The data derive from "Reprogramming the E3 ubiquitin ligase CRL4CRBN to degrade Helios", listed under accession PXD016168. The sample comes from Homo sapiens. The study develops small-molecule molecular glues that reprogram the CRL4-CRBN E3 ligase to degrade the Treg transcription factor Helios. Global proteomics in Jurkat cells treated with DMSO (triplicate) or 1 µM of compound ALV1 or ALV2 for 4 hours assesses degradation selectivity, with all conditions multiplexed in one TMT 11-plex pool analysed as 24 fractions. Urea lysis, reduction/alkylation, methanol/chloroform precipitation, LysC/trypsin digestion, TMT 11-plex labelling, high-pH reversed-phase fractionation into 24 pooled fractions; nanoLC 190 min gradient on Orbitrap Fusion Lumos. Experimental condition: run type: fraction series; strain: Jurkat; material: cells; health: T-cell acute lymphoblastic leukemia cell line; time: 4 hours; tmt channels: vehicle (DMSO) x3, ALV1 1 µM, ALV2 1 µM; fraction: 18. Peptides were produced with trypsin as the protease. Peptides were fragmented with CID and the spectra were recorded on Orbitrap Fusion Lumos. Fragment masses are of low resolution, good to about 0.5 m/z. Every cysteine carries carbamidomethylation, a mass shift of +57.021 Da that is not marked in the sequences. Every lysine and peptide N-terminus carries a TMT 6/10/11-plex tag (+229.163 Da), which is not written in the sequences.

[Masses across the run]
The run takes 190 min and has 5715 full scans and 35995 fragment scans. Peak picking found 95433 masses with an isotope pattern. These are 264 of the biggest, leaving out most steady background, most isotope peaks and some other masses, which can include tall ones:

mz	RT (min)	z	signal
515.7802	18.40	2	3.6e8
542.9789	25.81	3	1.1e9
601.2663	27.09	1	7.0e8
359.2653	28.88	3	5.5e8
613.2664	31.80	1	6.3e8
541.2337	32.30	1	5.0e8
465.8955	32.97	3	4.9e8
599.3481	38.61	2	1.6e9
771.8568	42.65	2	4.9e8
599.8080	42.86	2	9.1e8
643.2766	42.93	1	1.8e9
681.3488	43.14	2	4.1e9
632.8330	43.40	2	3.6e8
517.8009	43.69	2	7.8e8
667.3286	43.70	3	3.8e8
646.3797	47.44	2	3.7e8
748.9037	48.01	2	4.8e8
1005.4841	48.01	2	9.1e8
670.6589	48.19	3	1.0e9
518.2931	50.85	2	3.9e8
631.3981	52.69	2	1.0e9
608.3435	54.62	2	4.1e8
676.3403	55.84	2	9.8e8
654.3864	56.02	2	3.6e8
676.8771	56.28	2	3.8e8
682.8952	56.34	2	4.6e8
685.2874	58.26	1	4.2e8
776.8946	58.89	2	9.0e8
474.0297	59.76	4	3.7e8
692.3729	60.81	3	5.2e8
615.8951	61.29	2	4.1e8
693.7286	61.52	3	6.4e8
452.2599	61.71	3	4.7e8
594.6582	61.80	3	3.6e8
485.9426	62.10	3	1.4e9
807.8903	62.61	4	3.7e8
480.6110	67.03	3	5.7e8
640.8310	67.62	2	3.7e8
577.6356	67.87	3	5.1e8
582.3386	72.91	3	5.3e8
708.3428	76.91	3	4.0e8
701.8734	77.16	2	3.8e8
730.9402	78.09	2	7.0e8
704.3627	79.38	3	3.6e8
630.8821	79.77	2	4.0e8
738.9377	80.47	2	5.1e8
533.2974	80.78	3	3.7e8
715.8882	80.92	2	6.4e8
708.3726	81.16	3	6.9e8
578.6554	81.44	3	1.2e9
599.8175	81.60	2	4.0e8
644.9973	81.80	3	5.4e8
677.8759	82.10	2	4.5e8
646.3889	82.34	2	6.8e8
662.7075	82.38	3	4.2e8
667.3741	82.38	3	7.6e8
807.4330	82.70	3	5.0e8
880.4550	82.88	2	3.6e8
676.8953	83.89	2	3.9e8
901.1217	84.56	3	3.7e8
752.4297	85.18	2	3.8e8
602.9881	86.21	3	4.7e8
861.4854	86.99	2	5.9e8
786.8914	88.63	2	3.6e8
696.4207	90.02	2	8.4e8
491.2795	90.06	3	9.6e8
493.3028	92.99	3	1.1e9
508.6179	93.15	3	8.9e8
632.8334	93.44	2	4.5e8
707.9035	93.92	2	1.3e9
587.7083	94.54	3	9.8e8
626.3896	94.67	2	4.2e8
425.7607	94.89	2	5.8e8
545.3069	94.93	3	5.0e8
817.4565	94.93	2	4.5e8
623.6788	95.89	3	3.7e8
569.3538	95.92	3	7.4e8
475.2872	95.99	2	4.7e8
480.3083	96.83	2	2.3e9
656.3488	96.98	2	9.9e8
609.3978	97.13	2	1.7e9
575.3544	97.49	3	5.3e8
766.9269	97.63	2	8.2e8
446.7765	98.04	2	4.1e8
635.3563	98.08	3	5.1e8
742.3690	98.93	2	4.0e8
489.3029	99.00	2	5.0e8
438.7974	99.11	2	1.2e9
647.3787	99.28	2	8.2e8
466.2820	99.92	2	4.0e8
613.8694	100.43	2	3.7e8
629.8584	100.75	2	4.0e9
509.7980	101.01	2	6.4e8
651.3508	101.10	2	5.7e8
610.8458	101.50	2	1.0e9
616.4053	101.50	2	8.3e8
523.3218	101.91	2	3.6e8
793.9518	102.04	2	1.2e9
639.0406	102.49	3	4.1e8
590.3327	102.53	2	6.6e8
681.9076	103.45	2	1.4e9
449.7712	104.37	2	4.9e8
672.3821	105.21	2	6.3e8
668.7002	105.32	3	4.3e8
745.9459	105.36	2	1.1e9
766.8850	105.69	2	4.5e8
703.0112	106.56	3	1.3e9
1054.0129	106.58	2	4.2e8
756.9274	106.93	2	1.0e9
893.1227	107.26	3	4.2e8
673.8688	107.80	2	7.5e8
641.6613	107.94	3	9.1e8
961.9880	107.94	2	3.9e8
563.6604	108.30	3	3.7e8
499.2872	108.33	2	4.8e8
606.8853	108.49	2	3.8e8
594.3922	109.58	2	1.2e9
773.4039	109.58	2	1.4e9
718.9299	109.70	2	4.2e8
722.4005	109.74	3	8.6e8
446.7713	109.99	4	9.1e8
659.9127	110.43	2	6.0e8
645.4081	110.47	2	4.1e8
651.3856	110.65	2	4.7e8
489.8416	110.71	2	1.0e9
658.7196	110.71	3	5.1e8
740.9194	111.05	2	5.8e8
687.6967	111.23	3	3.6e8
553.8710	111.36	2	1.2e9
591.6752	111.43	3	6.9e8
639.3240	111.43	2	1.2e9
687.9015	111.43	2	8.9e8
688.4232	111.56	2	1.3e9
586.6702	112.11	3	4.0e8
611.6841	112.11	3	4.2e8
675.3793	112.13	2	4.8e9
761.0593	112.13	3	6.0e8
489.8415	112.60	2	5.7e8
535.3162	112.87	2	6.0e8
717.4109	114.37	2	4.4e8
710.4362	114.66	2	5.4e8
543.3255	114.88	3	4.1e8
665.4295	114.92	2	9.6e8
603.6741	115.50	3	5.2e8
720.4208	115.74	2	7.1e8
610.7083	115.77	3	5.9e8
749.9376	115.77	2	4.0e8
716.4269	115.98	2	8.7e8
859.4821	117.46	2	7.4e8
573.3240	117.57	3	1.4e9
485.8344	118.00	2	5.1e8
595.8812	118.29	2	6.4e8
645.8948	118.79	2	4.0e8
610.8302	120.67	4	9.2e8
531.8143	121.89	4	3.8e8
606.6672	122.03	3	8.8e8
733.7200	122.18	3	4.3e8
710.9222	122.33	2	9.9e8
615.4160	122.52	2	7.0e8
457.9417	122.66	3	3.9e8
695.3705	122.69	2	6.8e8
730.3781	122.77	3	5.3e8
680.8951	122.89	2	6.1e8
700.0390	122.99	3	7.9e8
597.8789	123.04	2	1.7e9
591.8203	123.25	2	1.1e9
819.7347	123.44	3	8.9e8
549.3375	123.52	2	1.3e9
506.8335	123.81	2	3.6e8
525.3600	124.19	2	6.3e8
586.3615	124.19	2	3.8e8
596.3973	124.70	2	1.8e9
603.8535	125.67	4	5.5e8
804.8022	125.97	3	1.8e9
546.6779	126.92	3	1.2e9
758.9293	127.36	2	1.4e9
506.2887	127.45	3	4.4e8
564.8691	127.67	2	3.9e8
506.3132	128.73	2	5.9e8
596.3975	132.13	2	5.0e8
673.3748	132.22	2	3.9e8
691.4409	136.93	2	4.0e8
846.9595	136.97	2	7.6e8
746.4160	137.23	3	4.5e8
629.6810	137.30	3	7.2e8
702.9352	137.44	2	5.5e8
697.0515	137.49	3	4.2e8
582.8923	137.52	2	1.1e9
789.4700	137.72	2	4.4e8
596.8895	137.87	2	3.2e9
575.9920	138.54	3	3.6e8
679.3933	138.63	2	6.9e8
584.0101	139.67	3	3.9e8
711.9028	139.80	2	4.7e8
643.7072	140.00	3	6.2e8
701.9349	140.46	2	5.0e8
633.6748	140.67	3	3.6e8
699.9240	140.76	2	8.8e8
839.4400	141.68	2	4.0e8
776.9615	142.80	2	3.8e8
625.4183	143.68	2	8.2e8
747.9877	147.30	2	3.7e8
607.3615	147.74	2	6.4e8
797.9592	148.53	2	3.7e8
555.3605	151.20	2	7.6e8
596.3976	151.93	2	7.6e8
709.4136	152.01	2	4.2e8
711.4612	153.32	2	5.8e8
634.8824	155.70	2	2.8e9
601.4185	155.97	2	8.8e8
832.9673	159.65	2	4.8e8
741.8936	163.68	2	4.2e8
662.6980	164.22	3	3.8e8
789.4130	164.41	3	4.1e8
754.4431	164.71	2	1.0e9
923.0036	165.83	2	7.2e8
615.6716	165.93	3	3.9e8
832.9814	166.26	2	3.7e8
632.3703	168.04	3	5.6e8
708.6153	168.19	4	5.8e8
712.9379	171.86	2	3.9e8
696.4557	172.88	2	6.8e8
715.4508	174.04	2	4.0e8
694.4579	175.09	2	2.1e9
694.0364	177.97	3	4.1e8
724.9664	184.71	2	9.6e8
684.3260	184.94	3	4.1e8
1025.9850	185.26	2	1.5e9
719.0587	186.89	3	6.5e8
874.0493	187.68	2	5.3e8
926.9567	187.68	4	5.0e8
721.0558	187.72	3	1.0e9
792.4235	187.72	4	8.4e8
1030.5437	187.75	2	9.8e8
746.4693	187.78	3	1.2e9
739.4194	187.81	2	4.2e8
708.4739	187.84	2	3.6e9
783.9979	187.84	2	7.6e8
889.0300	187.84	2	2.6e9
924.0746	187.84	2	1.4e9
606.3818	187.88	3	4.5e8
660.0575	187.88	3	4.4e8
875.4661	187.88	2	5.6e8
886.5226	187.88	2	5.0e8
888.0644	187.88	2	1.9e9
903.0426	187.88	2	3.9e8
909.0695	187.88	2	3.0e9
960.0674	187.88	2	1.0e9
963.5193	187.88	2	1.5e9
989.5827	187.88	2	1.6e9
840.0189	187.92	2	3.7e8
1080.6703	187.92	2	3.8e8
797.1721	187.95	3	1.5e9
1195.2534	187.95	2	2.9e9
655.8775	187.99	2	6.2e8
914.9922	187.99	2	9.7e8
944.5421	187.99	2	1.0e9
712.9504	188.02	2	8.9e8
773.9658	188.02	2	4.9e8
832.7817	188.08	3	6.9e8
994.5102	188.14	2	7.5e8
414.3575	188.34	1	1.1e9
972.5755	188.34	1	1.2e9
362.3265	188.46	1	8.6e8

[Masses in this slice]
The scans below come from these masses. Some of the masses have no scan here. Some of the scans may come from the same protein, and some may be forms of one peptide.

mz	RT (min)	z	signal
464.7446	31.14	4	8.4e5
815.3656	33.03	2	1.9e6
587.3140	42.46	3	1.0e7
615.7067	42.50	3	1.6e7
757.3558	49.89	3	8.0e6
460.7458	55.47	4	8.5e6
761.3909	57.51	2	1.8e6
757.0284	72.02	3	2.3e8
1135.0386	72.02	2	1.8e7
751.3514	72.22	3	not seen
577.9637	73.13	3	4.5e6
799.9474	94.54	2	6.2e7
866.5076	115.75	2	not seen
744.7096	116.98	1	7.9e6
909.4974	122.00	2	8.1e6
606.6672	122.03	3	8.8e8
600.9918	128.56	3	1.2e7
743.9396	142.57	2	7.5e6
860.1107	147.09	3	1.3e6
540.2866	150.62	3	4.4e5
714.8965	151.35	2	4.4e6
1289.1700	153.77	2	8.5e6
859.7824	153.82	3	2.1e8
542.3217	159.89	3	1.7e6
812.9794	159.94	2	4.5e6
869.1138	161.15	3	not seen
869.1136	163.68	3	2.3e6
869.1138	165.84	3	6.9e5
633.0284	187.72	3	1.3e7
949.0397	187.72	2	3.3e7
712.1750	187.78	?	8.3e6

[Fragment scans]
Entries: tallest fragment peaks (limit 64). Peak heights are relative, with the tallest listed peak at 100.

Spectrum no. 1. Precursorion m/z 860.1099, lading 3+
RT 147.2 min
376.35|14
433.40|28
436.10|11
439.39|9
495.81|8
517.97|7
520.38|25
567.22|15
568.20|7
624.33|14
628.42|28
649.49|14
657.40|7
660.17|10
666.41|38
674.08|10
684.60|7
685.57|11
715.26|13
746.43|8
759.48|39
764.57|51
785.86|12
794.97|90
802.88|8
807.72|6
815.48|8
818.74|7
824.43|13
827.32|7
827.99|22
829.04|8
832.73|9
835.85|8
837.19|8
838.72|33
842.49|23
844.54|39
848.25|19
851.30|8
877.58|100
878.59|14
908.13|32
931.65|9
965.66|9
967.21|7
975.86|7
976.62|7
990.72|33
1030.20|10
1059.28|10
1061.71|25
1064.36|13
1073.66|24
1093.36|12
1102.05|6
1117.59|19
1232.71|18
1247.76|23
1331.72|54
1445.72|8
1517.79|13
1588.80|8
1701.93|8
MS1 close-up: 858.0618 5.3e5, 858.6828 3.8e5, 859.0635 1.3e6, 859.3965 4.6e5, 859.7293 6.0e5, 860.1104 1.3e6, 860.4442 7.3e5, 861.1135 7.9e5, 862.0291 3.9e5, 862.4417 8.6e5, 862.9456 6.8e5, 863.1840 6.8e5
Candidate sequences:
  DLGLSESGEDVN(+0.98)AAILDESGK (0.80)
Protein: Protein disulfide-isomerase A4 (PDIA4, P13667), if the peptide is right
Peaks accounted for: 376.35 y1, 433.40 y2, 520.38 y3, 649.49 y4, 764.57 y5, 877.58 y6, 439.39 y6 2+, 990.72 y7, 495.81 y7 2+, 1061.71 y8, 1247.76 y10, 624.33 y10 2+, 674.08 y11 2+, 824.43 y14 2+, 975.86 y17 2+, 628.42 b4, 844.54 b6, 931.65 b7, 1232.71 b10, 1331.72 b11, 666.41 b11 2+, 1517.79 b13, 759.48 b13 2+, 1588.80 b14, 794.97 b14 2+, 1701.93 b15, 908.13 b16 2+, 965.66 b17 2+, 1030.20 b18 2+, 1073.66 b19 2+, 1102.05 b20 2+, 746.43 y5-H2O, 815.48 y14-H2O 2+, 967.21 y17-H2O 2+, 657.40 b11-H2O 2+, 842.49 b15-H2O 2+, 1093.36 b20-H2O 2+, 1117.59 b9 or y20 2+, 878.59 y6 M+1

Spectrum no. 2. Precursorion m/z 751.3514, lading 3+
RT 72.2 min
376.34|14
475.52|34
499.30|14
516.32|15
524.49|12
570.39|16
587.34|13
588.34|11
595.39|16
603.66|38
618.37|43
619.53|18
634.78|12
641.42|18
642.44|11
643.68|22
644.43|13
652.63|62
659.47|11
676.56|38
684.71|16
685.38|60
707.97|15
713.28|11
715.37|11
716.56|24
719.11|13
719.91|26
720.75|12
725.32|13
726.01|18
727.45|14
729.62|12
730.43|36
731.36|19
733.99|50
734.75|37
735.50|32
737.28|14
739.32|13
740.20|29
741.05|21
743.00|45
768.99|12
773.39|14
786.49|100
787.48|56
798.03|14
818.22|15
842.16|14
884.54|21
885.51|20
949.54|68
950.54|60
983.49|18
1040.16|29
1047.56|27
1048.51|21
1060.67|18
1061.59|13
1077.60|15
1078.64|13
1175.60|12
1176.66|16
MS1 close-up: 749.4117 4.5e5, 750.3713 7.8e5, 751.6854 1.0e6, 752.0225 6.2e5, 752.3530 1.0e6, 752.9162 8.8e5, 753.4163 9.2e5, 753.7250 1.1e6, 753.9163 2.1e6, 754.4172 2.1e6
Candidate sequences:
  GESDPAYQQYQ(-17.03)DAANNLR (0.60)
  GESDPAYQQYQDAAN(-17.03)NLR (0.05)
  GESDPAYQQYQDAANN(-17.03)LR (0.05)
Too few site-determining ions to place the modification firmly.
Protein: Protein disulfide-isomerase A4 (PDIA4, P13667), if the peptide is right
Peaks accounted for (top candidate): 516.32 y4, 587.34 y5, 773.39 y7, 884.54 y8, 1047.56 y9, 524.49 y9 2+, 1175.60 y10, 652.63 y11 2+, 733.99 y12 2+, 818.22 y14 2+, 618.37 b4, 715.37 b5, 786.49 b6, 949.54 b7, 1077.60 b8, 603.66 b9 2+, 798.03 b12 2+, 499.30 y4-NH3, 570.39 y5-NH3, 641.42 y6-NH3, 619.53 b4 M+1, 787.48 b6 M+1, 1048.51 y9 M+1, 1078.64 b8 M+1

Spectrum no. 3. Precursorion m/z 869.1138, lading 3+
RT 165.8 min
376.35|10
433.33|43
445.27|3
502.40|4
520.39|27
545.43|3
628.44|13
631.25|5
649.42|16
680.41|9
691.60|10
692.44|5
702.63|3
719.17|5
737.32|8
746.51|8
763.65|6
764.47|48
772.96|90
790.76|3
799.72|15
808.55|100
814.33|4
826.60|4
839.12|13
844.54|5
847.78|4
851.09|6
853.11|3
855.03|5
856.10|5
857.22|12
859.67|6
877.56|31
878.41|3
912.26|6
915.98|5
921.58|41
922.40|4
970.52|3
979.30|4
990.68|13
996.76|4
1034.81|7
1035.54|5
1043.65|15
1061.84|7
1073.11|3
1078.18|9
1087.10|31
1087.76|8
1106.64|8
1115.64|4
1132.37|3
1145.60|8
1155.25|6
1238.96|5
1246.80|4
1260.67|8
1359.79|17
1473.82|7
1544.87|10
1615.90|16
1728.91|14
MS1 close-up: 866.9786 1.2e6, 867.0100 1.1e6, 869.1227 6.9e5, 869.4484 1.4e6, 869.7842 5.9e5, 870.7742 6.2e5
Candidate sequences:
  DLGLSES(+27.99)GEDVNAAILDESGK (0.75)
  DLGLS(+27.99)ESGEDVNAAILDESGK (0.05)
Too few site-determining ions to place the modification firmly.
Protein: Protein disulfide-isomerase A4 (PDIA4, P13667), if the peptide is right
Peaks accounted for (top candidate): 376.35 y1, 433.33 y2, 520.39 y3, 649.42 y4, 764.47 y5, 877.56 y6, 990.68 y7, 1246.80 y10, 628.44 b4, 844.54 b6, 1145.60 b9, 1260.67 b10, 1359.79 b11, 680.41 b11 2+, 1473.82 b12, 737.32 b12 2+, 1544.87 b13, 772.96 b13 2+, 1615.90 b14, 808.55 b14 2+, 1728.91 b15, 921.58 b16 2+, 1087.10 b19 2+, 502.40 y3-H2O, 746.51 y5-H2O, 826.60 b6-H2O, 799.72 b14-H2O 2+, 856.10 b15-H2O 2+, 1078.18 b19-H2O 2+, 1106.64 b20-H2O 2+, 1043.65 b18 2+ or y8-H2O, 878.41 y6 M+1

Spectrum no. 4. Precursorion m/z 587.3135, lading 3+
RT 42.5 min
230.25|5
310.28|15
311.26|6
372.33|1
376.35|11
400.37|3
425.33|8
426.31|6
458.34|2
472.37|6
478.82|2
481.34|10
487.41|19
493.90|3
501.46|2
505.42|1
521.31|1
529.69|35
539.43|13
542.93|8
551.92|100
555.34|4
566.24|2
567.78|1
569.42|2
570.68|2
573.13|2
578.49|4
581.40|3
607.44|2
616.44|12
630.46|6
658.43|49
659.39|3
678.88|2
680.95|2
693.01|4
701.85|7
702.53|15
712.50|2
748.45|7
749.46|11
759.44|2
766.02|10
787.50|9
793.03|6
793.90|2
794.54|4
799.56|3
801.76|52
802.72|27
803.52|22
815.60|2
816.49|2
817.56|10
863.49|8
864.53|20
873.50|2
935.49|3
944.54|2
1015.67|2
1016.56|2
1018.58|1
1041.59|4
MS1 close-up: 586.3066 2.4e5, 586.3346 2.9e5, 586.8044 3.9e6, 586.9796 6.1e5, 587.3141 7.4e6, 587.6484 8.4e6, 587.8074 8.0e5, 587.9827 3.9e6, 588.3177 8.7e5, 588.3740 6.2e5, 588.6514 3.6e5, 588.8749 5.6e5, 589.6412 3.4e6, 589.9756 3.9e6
Candidate sequences:
  GIEEERDYYK (0.99)
Protein: Centrosomal protein of 135 kDa (CEP135, Q66GS9)
Peaks accounted for: 376.35 y1, 539.43 y2, 702.53 y3, 817.56 y4, 487.41 y5 2+, 551.92 y6 2+, 616.44 y7 2+, 680.95 y8 2+, 400.37 b2, 658.43 b4, 787.50 b5, 472.37 b6 2+, 529.69 b7 2+, 693.01 b9 2+, 799.56 y4-H2O, 542.93 y6-H2O 2+, 1041.59 b7-NH3, 501.46 a3, 630.46 a4, 659.39 b4 M+1

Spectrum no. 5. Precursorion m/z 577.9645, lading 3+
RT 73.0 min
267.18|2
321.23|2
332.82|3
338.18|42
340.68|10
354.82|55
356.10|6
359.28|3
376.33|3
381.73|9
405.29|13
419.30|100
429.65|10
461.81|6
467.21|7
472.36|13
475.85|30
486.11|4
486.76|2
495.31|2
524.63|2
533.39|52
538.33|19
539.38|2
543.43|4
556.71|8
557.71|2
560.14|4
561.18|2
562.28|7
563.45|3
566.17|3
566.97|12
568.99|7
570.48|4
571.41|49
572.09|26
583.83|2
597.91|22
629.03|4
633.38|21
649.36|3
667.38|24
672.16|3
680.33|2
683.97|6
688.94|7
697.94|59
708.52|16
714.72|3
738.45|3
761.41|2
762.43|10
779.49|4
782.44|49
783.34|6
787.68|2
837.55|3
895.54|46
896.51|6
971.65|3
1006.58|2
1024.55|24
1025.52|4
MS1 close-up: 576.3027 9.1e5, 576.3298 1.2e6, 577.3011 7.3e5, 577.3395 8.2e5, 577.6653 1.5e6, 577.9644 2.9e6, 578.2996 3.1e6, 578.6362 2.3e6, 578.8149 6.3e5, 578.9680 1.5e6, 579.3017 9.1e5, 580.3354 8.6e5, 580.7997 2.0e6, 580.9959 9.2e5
Candidate sequences:
  Q(+0.98)LVHELDEAEYR (0.99)
Protein: Proteasome activator complex subunit 1 (PSME1, Q06323)
Peaks accounted for: 338.18 y2, 467.21 y3, 538.33 y4, 667.38 y5, 782.44 y6, 895.54 y7, 1024.55 y8, 359.28 b1, 472.36 b2, 571.41 b3, 708.52 b4, 354.82 b4 2+, 837.55 b5, 419.30 b5 2+, 475.85 b6 2+, 533.39 b7 2+, 597.91 b8 2+, 633.38 b9 2+, 697.94 b10 2+, 779.49 b11 2+, 321.23 y2-NH3, 649.36 y5-H2O, 543.43 a3, 572.09 precursor-H2O 3+, 539.38 y4 M+1, 783.34 y6 M+1, 896.51 y7 M+1, 1025.52 y8 M+1

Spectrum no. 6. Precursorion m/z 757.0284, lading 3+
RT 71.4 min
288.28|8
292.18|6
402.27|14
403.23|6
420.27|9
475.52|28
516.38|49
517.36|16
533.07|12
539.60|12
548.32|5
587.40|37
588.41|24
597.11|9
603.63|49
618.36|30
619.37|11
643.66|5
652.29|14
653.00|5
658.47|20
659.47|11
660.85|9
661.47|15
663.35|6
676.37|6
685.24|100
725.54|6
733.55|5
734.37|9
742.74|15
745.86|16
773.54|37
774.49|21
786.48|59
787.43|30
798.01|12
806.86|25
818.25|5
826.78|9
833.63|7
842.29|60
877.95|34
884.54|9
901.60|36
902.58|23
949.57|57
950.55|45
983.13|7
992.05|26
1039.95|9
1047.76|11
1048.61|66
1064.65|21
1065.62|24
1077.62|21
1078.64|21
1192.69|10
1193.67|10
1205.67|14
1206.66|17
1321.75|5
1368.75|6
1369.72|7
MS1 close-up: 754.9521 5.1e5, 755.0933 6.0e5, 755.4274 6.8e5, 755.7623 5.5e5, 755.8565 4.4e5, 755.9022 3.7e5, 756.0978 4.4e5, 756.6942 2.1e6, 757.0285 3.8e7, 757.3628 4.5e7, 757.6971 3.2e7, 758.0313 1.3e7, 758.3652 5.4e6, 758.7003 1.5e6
Candidate sequences:
  GESDPAYQQYQDAANNLR (0.99)
Protein: Protein disulfide-isomerase A4 (PDIA4, P13667)
Peaks accounted for: 288.28 y2, 402.27 y3, 516.38 y4, 587.40 y5, 658.47 y6, 773.54 y7, 901.60 y8, 1064.65 y9, 533.07 y9 2+, 1192.69 y10, 597.11 y10 2+, 660.85 y11 2+, 742.74 y12 2+, 826.78 y14 2+, 618.36 b4, 786.48 b6, 949.57 b7, 1077.62 b8, 539.60 b8 2+, 1205.67 b9, 603.63 b9 2+, 1368.75 b10, 685.24 b10 2+, 842.29 b13 2+, 733.55 y12-H2O 2+, 475.52 b7 2+ or a3, 517.36 y4 M+1, 619.37 b4 M+1, 659.47 y6 M+1, 774.49 y7 M+1, 787.43 b6 M+1, 902.58 y8 M+1

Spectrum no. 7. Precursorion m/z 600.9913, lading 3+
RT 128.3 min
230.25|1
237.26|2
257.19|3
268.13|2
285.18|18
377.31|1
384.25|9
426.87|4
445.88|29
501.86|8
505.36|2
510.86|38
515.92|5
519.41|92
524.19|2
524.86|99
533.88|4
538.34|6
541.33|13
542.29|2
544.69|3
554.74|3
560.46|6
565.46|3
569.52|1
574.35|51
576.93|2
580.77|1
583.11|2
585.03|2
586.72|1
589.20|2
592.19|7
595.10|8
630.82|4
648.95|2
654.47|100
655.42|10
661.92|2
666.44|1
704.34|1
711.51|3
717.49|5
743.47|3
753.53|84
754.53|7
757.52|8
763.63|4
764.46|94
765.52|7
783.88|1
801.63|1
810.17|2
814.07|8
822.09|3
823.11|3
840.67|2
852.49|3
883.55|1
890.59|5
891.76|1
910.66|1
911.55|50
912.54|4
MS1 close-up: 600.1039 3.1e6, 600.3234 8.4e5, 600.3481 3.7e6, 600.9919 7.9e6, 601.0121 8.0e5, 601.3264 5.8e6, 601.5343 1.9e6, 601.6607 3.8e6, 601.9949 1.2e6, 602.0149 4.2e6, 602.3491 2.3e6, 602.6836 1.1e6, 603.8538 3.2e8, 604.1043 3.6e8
Candidate sequences: unknown

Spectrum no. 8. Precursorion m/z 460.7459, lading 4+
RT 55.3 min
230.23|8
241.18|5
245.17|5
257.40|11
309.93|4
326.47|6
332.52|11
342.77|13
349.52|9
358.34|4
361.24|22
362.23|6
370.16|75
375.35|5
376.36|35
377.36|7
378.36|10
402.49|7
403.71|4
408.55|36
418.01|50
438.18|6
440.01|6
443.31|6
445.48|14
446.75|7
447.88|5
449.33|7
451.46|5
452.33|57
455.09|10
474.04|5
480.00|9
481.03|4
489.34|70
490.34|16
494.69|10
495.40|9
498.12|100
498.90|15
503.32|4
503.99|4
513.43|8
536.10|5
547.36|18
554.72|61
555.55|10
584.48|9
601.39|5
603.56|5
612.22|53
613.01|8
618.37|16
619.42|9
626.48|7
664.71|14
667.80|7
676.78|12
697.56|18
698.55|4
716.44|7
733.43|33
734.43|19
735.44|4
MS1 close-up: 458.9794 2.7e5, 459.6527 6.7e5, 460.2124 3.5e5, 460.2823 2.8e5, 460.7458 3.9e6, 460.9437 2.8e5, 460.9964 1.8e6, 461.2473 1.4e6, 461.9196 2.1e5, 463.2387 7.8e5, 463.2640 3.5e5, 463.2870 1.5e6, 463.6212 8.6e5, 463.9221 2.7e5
Candidate sequences:
  MQEDLCHIAHK (0.99)
Protein: Oxysterol-binding protein-related protein 3 (OSBPL3, Q9H4L5)
Peaks accounted for: 376.36 y1, 513.43 y2, 257.40 y2 2+, 584.48 y3, 697.56 y4, 349.52 y4 2+, 418.01 y5 2+, 498.12 y6 2+, 332.52 y6 3+, 554.72 y7 2+, 370.16 y7 3+, 612.22 y8 2+, 408.55 y8 3+, 361.24 b1, 489.34 b2, 618.37 b3, 733.43 b4, 664.71 b9 2+, 358.34 y1-H2O, 495.40 y2-H2O, 601.39 b3-NH3, 362.23 b1 M+1, 377.36 y1 M+1, 490.34 b2 M+1, 698.55 y4 M+1, 734.43 b4 M+1

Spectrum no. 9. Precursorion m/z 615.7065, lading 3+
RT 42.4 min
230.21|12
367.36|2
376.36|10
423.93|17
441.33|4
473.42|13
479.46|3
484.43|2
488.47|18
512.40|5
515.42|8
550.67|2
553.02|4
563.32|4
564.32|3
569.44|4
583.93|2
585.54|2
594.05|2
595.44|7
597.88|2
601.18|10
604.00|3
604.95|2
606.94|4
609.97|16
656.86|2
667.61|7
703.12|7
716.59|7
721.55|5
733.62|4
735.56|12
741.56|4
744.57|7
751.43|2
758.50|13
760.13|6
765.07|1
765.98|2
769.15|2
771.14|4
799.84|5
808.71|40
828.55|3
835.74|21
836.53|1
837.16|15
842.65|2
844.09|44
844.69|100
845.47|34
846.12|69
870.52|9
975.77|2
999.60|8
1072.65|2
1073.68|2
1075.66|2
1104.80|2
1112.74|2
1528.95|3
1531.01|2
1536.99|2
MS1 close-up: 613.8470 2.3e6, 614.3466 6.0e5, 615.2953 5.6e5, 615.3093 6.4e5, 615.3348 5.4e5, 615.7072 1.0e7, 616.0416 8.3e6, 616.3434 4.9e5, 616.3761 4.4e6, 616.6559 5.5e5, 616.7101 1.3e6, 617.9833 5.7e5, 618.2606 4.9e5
Candidate sequences:
  PNATQEELKK (0.99)
Protein: DnaJ homolog subfamily A member 1 (DNAJA1, P31689)
Peaks accounted for: 376.36 y1, 733.62 y2, 367.36 y2 2+, 423.93 y3 2+, 975.77 y4, 488.47 y4 2+, 1104.80 y5, 553.02 y5 2+, 667.61 y7 2+, 703.12 y8 2+, 760.13 y9 2+, 441.33 b2, 512.40 b3, 741.56 b5, 870.52 b6, 999.60 b7, 1112.74 b8, 735.56 b9 2+, 716.59 y2-NH3, 595.44 b4-H2O, 484.43 a3, 609.97 precursor-H2O 3+

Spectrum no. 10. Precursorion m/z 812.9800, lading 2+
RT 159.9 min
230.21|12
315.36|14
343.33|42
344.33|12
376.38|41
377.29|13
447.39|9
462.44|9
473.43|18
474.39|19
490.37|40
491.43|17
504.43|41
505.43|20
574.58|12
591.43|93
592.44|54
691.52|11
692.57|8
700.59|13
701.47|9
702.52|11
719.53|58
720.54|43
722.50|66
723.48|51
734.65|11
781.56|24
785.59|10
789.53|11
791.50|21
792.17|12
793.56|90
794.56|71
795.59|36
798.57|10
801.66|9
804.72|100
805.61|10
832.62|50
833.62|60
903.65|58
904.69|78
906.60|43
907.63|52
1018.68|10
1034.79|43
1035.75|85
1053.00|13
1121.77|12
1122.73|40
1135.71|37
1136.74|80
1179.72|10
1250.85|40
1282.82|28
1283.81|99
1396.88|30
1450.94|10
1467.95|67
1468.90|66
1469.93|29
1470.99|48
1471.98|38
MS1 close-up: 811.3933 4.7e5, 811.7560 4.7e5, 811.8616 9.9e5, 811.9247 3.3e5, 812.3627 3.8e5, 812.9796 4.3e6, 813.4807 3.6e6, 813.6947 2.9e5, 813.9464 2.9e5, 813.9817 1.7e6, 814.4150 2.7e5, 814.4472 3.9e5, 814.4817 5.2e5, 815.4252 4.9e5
Candidate sequences:
  LFTQLAMSGAK (0.99)
Protein: R3H domain-containing protein 2 (R3HDM2, Q9Y2K5)
Peaks accounted for: 376.38 y1, 447.39 y2, 504.43 y3, 722.50 y5, 793.56 y6, 906.60 y7, 1135.71 y9, 1282.82 y10, 343.33 b1, 490.37 b2, 719.53 b4, 832.62 b5, 903.65 b6, 1121.77 b8, 473.43 b2-NH3, 702.52 b4-NH3, 315.36 a1, 462.44 a2, 691.52 a4, 591.43 y4 or b3, 1034.79 y8 or b7, 377.29 y1 M+1, 491.43 b2 M+1

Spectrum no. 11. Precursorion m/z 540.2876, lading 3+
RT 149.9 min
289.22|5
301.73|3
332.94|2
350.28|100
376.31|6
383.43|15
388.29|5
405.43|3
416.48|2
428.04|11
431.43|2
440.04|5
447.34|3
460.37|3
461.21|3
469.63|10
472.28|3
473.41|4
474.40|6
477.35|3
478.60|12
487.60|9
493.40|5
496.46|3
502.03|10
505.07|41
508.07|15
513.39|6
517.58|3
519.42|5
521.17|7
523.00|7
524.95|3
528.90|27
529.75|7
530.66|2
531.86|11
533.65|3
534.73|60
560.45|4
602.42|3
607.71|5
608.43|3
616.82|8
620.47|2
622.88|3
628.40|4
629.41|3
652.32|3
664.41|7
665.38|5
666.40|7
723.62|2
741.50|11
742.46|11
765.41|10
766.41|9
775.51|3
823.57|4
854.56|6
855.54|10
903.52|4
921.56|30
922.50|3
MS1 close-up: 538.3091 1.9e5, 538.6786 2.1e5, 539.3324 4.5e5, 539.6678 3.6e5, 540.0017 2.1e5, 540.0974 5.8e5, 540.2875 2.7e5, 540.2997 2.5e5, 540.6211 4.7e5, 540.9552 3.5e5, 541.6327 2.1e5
Candidate sequences:
  WPDLLTEM(+15.99)VNR (0.98)
Protein: Exportin-2 (CSE1L, P55060)
Peaks accounted for: 289.22 y2, 664.41 y5, 765.41 y6, 383.43 y6 2+, 602.42 y10 2+, 513.39 b2, 628.40 b3, 741.50 b4, 854.56 b5, 428.04 b5 2+, 478.60 b6 2+, 469.63 b6-H2O 2+, 534.73 precursor-H2O 3+

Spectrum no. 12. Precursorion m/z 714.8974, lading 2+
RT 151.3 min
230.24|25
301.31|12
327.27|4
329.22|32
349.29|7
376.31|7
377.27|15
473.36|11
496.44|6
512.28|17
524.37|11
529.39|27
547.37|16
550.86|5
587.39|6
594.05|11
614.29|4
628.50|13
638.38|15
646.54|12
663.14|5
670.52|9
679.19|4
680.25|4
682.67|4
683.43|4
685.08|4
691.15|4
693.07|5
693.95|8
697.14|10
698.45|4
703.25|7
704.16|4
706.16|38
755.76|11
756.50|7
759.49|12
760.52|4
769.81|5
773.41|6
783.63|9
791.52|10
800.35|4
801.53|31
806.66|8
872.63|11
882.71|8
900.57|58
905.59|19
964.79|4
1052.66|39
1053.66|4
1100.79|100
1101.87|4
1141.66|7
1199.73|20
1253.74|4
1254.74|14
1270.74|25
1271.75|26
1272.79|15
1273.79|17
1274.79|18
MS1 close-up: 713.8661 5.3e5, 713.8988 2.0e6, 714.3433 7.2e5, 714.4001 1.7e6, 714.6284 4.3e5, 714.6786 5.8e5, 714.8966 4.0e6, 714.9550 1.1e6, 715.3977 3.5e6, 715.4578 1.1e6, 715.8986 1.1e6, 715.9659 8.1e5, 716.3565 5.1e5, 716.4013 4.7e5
Candidate sequences:
  FFNYVPSGIR (0.99)
Protein: U3 small nucleolar RNA-associated protein 4 homolog (UTP4, Q969X6)
Peaks accounted for: 529.39 y5, 628.50 y6, 791.52 y7, 905.59 y8, 1052.66 y9, 377.27 b1, 524.37 b2, 638.38 b3, 801.53 b4, 900.57 b5, 1141.66 b8, 1254.74 b9, 327.27 y3-H2O, 512.28 y5-NH3, 783.63 b4-H2O, 349.29 a1, 496.44 a2, 706.16 precursor-H2O 2+, 1053.66 y9 M+1

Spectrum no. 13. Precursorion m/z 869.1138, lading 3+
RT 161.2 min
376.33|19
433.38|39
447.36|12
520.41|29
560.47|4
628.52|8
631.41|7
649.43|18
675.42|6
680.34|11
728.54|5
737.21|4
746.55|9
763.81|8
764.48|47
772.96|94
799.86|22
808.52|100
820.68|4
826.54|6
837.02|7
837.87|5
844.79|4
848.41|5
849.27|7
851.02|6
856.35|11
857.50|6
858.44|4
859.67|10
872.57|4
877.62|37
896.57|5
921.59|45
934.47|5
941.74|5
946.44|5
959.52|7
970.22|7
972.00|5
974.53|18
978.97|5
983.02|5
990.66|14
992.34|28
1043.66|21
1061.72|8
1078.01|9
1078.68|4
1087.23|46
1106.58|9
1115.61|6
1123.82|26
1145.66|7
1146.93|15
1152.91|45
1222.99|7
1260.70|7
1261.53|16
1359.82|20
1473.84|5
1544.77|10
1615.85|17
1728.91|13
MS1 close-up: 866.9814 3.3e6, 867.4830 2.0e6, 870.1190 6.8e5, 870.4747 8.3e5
Candidate sequences: no confident match

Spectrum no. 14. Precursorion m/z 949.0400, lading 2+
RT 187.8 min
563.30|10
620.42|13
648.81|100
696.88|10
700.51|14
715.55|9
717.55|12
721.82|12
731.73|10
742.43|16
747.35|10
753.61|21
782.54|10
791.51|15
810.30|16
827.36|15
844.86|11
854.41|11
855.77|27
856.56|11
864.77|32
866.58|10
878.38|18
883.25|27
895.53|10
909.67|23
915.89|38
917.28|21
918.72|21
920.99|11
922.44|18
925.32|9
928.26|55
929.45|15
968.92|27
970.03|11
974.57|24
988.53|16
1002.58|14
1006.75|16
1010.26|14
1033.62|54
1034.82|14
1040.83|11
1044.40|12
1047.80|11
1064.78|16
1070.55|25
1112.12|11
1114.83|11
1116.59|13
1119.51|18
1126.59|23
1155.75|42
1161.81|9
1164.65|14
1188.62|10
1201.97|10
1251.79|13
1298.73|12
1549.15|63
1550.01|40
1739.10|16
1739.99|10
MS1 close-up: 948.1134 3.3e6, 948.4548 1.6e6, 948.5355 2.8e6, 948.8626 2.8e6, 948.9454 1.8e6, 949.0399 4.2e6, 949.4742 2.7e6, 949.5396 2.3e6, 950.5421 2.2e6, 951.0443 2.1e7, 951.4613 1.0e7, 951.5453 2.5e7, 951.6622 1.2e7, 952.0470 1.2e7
Candidate sequences:
  SALQILFSEDSTK (0.90)
Protein: U3 small nucleolar RNA-associated protein 4 homolog (UTP4, Q969X6)
Peaks accounted for: 895.53 y6, 1155.75 y8, 742.43 b5, 1002.58 b7, 878.38 y6-NH3

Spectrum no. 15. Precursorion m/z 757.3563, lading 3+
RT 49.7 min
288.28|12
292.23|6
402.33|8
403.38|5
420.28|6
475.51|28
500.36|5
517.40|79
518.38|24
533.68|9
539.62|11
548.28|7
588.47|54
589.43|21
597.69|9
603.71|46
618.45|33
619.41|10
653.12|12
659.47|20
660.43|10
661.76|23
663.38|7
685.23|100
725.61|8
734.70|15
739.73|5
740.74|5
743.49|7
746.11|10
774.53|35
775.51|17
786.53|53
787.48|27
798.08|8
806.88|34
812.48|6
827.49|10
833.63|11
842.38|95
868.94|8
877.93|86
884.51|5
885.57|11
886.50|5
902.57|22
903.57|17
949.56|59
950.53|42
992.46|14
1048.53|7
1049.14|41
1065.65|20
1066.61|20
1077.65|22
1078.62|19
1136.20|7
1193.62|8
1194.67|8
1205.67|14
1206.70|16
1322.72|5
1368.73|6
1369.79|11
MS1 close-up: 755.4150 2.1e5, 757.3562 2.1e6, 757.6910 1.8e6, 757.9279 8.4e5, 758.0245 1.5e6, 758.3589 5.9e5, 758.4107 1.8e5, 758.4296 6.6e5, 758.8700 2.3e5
Relative to scan 6, the neutral mass is about 0.98 Da heavier. The peaks in common include that scan's b8, b8 2+, b9, b9 2+, b10, b10 2+, y2 and y3.
Candidate sequences:
  GESDPAYQQYQDAAN(+0.98)NLR (0.60)
  GESDPAYQQYQDAANN(+0.98)LR (0.35)
Too few site-determining ions to place the modification firmly.
Protein: Protein disulfide-isomerase A4 (PDIA4, P13667)
Peaks accounted for (top candidate): 288.28 y2, 402.33 y3, 517.40 y4, 588.47 y5, 659.47 y6, 774.53 y7, 902.57 y8, 1065.65 y9, 533.68 y9 2+, 1193.62 y10, 597.69 y10 2+, 661.76 y11 2+, 618.45 b4, 786.53 b6, 949.56 b7, 1077.65 b8, 539.62 b8 2+, 1205.67 b9, 603.71 b9 2+, 1368.73 b10, 685.23 b10 2+, 500.36 y4-NH3, 885.57 y8-NH3, 475.51 b7 2+ or a3, 518.38 y4 M+1, 589.43 y5 M+1, 619.41 b4 M+1, 660.43 y6 M+1, 775.51 y7 M+1, 787.48 b6 M+1, 886.50 y8-NH3 M+1, 950.53 b7 M+1

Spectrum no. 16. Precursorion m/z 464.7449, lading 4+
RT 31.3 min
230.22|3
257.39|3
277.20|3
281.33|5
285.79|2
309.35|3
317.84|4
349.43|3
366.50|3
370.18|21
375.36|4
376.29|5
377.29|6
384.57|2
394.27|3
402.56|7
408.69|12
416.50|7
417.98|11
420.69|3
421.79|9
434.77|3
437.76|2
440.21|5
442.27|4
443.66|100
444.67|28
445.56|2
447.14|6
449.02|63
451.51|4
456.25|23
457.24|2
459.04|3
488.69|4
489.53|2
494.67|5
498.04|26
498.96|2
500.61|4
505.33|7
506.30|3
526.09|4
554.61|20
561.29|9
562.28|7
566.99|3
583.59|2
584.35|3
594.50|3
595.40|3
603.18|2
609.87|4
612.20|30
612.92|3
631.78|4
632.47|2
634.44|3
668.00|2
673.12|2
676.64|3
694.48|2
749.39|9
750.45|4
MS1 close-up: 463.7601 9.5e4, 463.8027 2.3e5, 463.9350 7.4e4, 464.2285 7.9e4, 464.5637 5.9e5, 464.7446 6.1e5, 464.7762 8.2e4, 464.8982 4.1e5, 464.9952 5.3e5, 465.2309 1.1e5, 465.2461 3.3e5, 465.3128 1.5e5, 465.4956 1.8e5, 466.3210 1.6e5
Against scan 8, the neutral mass is about 16.00 Da heavier. Shared peaks include scan 8's y1, y3, y5 2+, y6 2+, y7 2+, y7 3+ and y8 2+. Shifted by that mass: that scan's b1 to 377.29, b2 to 505.33, b3 to 634.44, b4 to 749.39.
Candidate sequences:
  M(+15.99)QEDLCHIAHK (0.99)
Protein: Oxysterol-binding protein-related protein 3 (OSBPL3, Q9H4L5)
Peaks accounted for: 376.29 y1, 584.35 y3, 417.98 y5 2+, 498.04 y6 2+, 554.61 y7 2+, 370.18 y7 3+, 612.20 y8 2+, 377.29 b1, 505.33 b2, 634.44 b3, 749.39 b4, 408.69 y8 3+ or y5-H2O 2+, 506.30 b2 M+1, 750.45 b4 M+1

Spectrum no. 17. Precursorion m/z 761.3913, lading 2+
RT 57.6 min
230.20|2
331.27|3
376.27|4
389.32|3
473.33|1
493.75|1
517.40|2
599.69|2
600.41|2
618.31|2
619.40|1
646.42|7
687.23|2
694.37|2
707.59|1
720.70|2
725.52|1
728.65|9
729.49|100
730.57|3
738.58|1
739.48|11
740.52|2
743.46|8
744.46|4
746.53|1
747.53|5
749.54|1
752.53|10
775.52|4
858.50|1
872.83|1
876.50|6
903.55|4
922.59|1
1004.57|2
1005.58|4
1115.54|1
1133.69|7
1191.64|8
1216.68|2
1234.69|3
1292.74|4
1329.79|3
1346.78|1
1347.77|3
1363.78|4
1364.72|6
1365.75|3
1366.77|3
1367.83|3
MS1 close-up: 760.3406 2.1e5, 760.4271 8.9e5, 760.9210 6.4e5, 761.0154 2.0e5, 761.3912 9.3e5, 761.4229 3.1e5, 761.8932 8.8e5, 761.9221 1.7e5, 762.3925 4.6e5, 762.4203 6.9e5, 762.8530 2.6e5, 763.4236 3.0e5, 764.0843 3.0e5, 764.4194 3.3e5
Candidate sequences:
  TWEEQTETLR (0.99)
Protein: UL16-binding protein 1 (ULBP1, Q9BZM6)
Peaks accounted for: 389.32 y3, 876.50 y7, 1005.58 y8, 1191.64 y9, 331.27 b1, 517.40 b2, 646.42 b3, 775.52 b4, 903.55 b5, 1004.57 b6, 1133.69 b7, 1234.69 b8, 1347.77 b9, 729.49 y6-H2O, 858.50 y7-H2O, 1216.68 b8-H2O, 1329.79 b9-H2O, 752.53 precursor-H2O 2+, 730.57 y6-H2O M+1

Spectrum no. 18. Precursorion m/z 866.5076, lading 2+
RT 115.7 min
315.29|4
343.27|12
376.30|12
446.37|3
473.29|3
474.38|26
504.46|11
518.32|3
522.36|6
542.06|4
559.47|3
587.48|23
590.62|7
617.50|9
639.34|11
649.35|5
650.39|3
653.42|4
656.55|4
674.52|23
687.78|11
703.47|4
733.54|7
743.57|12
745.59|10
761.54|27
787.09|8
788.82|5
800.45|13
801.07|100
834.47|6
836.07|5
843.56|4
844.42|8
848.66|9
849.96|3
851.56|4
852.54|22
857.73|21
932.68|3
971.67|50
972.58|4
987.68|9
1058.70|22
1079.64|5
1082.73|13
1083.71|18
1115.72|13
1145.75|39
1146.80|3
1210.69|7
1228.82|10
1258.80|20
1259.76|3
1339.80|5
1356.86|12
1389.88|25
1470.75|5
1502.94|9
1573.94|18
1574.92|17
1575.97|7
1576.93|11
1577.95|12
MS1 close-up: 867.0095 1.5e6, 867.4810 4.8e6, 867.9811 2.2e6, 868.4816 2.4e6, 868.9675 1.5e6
Candidate sequences:
  LMLSSPEQIQK (0.99)
Protein: Exportin-2 (CSE1L, P55060)
Peaks accounted for: 376.30 y1, 504.46 y2, 617.50 y3, 745.59 y4, 971.67 y6, 1058.70 y7, 1145.75 y8, 1258.80 y9, 1389.88 y10, 343.27 b1, 474.38 b2, 587.48 b3, 674.52 b4, 761.54 b5, 987.68 b7, 1115.72 b8, 1228.82 b9, 1356.86 b10, 656.55 b4-H2O, 743.57 b5-H2O, 1210.69 b9-H2O, 1339.80 b10-NH3, 315.29 a1, 446.37 a2, 559.47 a3, 733.54 a5, 857.73 precursor-H2O 2+, 972.58 y6 M+1, 1146.80 y8 M+1, 1259.76 y9 M+1

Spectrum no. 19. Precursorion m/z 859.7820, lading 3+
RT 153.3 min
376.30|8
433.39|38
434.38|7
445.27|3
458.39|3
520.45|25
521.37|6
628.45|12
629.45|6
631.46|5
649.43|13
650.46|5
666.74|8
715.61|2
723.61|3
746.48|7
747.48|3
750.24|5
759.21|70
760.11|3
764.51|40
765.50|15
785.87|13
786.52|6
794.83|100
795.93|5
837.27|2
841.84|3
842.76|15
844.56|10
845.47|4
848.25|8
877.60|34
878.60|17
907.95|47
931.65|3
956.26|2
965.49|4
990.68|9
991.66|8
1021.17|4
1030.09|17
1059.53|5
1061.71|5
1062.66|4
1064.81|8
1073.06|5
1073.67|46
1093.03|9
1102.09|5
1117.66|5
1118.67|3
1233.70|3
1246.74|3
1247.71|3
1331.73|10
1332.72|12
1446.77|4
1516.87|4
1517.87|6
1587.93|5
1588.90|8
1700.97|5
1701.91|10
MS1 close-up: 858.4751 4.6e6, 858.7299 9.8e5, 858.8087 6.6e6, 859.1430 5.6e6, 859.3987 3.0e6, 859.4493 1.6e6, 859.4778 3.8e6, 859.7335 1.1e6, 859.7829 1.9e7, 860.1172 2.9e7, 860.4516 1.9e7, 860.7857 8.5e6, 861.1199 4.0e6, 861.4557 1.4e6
Candidate sequences:
  DLGLSESGEDVNAAILDESGK (0.99)
Protein: Protein disulfide-isomerase A4 (PDIA4, P13667)
Peaks accounted for: 376.30 y1, 433.39 y2, 520.45 y3, 649.43 y4, 764.51 y5, 877.60 y6, 990.68 y7, 1061.71 y8, 1246.74 y10, 458.39 b2, 628.45 b4, 715.61 b5, 844.56 b6, 931.65 b7, 1117.66 b9, 1331.73 b11, 666.74 b11 2+, 723.61 b12 2+, 1516.87 b13, 759.21 b13 2+, 1587.93 b14, 794.83 b14 2+, 1700.97 b15, 907.95 b16 2+, 1073.06 b19 2+, 631.46 y4-H2O, 746.48 y5-H2O, 956.26 b17-H2O 2+, 434.38 y2 M+1, 521.37 y3 M+1, 629.45 b4 M+1, 650.46 y4 M+1, 765.50 y5 M+1, 845.47 b6 M+1, 878.60 y6 M+1, 1062.66 y8 M+1, 1118.67 b9 M+1

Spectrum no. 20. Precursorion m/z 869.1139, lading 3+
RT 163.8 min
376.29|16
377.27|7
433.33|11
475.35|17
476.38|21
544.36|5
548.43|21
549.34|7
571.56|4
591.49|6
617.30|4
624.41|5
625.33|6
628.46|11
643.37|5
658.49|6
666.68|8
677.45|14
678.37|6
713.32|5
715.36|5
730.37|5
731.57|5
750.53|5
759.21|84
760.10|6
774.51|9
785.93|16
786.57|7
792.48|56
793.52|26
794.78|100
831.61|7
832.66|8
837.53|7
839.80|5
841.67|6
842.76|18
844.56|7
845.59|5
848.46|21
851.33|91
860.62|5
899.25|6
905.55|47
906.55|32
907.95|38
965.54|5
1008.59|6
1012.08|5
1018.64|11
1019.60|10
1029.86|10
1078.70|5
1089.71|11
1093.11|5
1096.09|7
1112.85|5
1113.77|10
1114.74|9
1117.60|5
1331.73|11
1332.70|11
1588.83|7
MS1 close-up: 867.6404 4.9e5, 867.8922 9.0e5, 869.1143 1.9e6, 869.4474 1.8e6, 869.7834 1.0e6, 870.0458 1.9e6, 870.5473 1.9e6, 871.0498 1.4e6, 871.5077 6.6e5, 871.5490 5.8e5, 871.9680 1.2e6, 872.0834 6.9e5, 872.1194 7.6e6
Compared with scan 19, the neutral mass is about 28.00 Da heavier. The peaks in common include that scan's b9, b11, b11 2+, b13 2+, b14 2+, b16 2+, y1 and y2. Moved by the same mass: that scan's y3 to 548.43, y4 to 677.45, y5 to 792.48, y6 to 905.55, y7 to 1018.64.
Candidate sequences:
  DLGLSESGEDVNAAILDES(+27.99)GK (0.90)
Protein: Protein disulfide-isomerase A4 (PDIA4, P13667)
Peaks accounted for: 376.29 y1, 433.33 y2, 548.43 y3, 677.45 y4, 792.48 y5, 905.55 y6, 1018.64 y7, 1089.71 y8, 628.46 b4, 844.56 b6, 1117.60 b9, 1331.73 b11, 666.68 b11 2+, 759.21 b13 2+, 794.78 b14 2+, 851.33 b15 2+, 907.95 b16 2+, 1029.86 b18 2+, 774.51 y5-H2O, 549.34 y3 M+1, 678.37 y4 M+1, 793.52 y5 M+1, 906.55 y6 M+1, 1332.70 b11 M+1

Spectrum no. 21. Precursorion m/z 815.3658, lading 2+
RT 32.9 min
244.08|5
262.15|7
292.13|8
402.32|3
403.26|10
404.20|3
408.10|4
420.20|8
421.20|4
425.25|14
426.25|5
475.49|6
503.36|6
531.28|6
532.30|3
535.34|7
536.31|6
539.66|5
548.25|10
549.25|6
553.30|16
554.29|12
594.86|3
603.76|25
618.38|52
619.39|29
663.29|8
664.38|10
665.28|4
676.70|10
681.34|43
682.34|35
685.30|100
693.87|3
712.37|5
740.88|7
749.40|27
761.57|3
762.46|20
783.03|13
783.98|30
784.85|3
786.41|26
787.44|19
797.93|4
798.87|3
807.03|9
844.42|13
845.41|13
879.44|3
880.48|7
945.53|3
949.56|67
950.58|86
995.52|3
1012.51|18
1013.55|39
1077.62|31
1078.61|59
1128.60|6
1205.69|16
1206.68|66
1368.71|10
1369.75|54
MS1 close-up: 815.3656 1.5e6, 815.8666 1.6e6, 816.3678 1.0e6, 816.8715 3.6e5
Relative to scan 6, this peptide measures about 639.35 Da lighter. Recurring here: that scan's b4, b6, b7, b8, b9 and b10. Moved by the same mass: that scan's y8 to 262.15 (y2 here), y9 to 425.25 (y3 here), y10 to 553.30 (y4 here).
Candidate sequences:
  GESDPAYQQYQD (0.99)
Protein: Protein disulfide-isomerase A4 (PDIA4, P13667)
Peaks accounted for: 262.15 y2, 425.25 y3, 553.30 y4, 681.34 y5, 844.42 y6, 1012.51 y8, 503.36 b3, 618.38 b4, 786.41 b6, 949.56 b7, 1077.62 b8, 1205.69 b9, 1368.71 b10, 244.08 y2-H2O, 535.34 y4-H2O, 663.29 y5-H2O, 664.38 y5-NH3, 995.52 y8-NH3, 475.49 a3, 426.25 y3 M+1, 665.28 y5-NH3 M+1

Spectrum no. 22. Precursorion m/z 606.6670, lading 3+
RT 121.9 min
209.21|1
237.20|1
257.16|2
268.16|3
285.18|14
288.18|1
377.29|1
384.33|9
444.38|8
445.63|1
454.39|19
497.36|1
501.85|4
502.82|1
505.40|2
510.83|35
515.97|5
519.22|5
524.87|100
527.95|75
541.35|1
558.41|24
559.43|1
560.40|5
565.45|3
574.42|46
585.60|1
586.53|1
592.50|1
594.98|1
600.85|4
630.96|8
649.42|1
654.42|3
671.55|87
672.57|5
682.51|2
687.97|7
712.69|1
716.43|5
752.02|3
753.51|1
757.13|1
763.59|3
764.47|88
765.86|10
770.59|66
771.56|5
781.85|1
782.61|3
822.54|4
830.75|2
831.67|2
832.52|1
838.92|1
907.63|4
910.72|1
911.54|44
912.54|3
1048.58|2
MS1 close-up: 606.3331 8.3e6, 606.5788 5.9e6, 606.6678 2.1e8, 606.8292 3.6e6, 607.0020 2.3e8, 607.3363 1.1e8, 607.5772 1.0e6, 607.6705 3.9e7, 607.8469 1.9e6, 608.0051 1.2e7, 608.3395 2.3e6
Candidate sequences:
  FQSGDFHVINGVLR (0.99)
Protein: Exportin-2 (CSE1L, P55060)
Peaks accounted for: 444.38 y4, 558.41 y5, 671.55 y6, 770.59 y7, 907.63 y8, 454.39 y8 2+, 527.95 y9 2+, 764.47 b5, 911.54 b6, 1048.58 b7, 524.87 b7 2+, 630.96 b9 2+, 687.97 b10 2+, 716.43 b11 2+, 765.86 b12 2+, 822.54 b13 2+, 654.42 y6-NH3, 515.97 b7-H2O 2+, 565.45 b8-H2O 2+, 574.42 b8 2+ or b3-H2O, 600.85 precursor-H2O 3+, 559.43 y5 M+1, 672.57 y6 M+1, 771.56 y7 M+1, 912.54 b6 M+1

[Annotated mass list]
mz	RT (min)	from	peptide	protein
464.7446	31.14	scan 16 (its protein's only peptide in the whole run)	M(+15.99)QEDLCHIAHK	OSBPL3 (rests on one peptide)
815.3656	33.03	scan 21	GESDPAYQQYQD	PDIA4
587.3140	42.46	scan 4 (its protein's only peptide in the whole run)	GIEEERDYYK	CEP135 (rests on one peptide)
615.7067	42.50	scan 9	PNATQEELKK	DNAJA1
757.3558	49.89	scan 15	GESDPAYQQYQDAAN(+0.98)NLR (site uncertain)	PDIA4
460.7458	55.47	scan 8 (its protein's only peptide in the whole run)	MQEDLCHIAHK	OSBPL3 (rests on one peptide)
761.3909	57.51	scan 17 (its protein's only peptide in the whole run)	TWEEQTETLR	ULBP1 (rests on one peptide)
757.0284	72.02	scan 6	GESDPAYQQYQDAANNLR	PDIA4
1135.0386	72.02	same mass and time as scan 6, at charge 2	GESDPAYQQYQDAANNLR	PDIA4
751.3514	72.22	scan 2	GESDPAYQQYQ(-17.03)DAANNLR (uncertain)	PDIA4, if the peptide is right
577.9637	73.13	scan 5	Q(+0.98)LVHELDEAEYR	PSME1
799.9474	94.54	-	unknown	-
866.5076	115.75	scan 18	LMLSSPEQIQK	CSE1L
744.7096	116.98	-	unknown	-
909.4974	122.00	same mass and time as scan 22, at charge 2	FQSGDFHVINGVLR	CSE1L
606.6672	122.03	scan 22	FQSGDFHVINGVLR	CSE1L
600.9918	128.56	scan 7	unknown	-
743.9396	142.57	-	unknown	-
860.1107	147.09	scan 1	DLGLSESGEDVN(+0.98)AAILDESGK (uncertain)	PDIA4, if the peptide is right
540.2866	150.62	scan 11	WPDLLTEM(+15.99)VNR	CSE1L
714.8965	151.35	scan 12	FFNYVPSGIR	UTP4
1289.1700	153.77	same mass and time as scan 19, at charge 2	DLGLSESGEDVNAAILDESGK	PDIA4
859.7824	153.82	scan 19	DLGLSESGEDVNAAILDESGK	PDIA4
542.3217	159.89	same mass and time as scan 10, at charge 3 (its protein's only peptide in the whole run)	LFTQLAMSGAK	R3HDM2 (rests on one peptide)
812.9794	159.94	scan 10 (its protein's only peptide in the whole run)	LFTQLAMSGAK	R3HDM2 (rests on one peptide)
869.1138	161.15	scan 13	unknown	-
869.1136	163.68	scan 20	DLGLSESGEDVNAAILDES(+27.99)GK	PDIA4
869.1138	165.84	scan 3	DLGLSES(+27.99)GEDVNAAILDESGK (uncertain)	PDIA4, if the peptide is right
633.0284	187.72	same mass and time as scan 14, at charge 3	SALQILFSEDSTK	UTP4
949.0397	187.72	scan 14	SALQILFSEDSTK	UTP4
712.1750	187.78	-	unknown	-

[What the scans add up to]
- Scans 6, 15, 19, 20 and 21: 3 peptides of Protein disulfide-isomerase A4 (PDIA4, P13667). These scans cover residues 314-331 and 464-484 of its 645 residues. Scans 1, 2 and 3 may belong here too.
- Scans 11, 18 and 22: 3 peptides of Exportin-2 (CSE1L, P55060). These scans cover residues 99-109 and 127-151 of its 971 residues.
- Scans 12 and 14: 2 peptides of U3 small nucleolar RNA-associated protein 4 homolog (UTP4, Q969X6). These scans cover residues 11-20 and 439-451 of its 686 residues.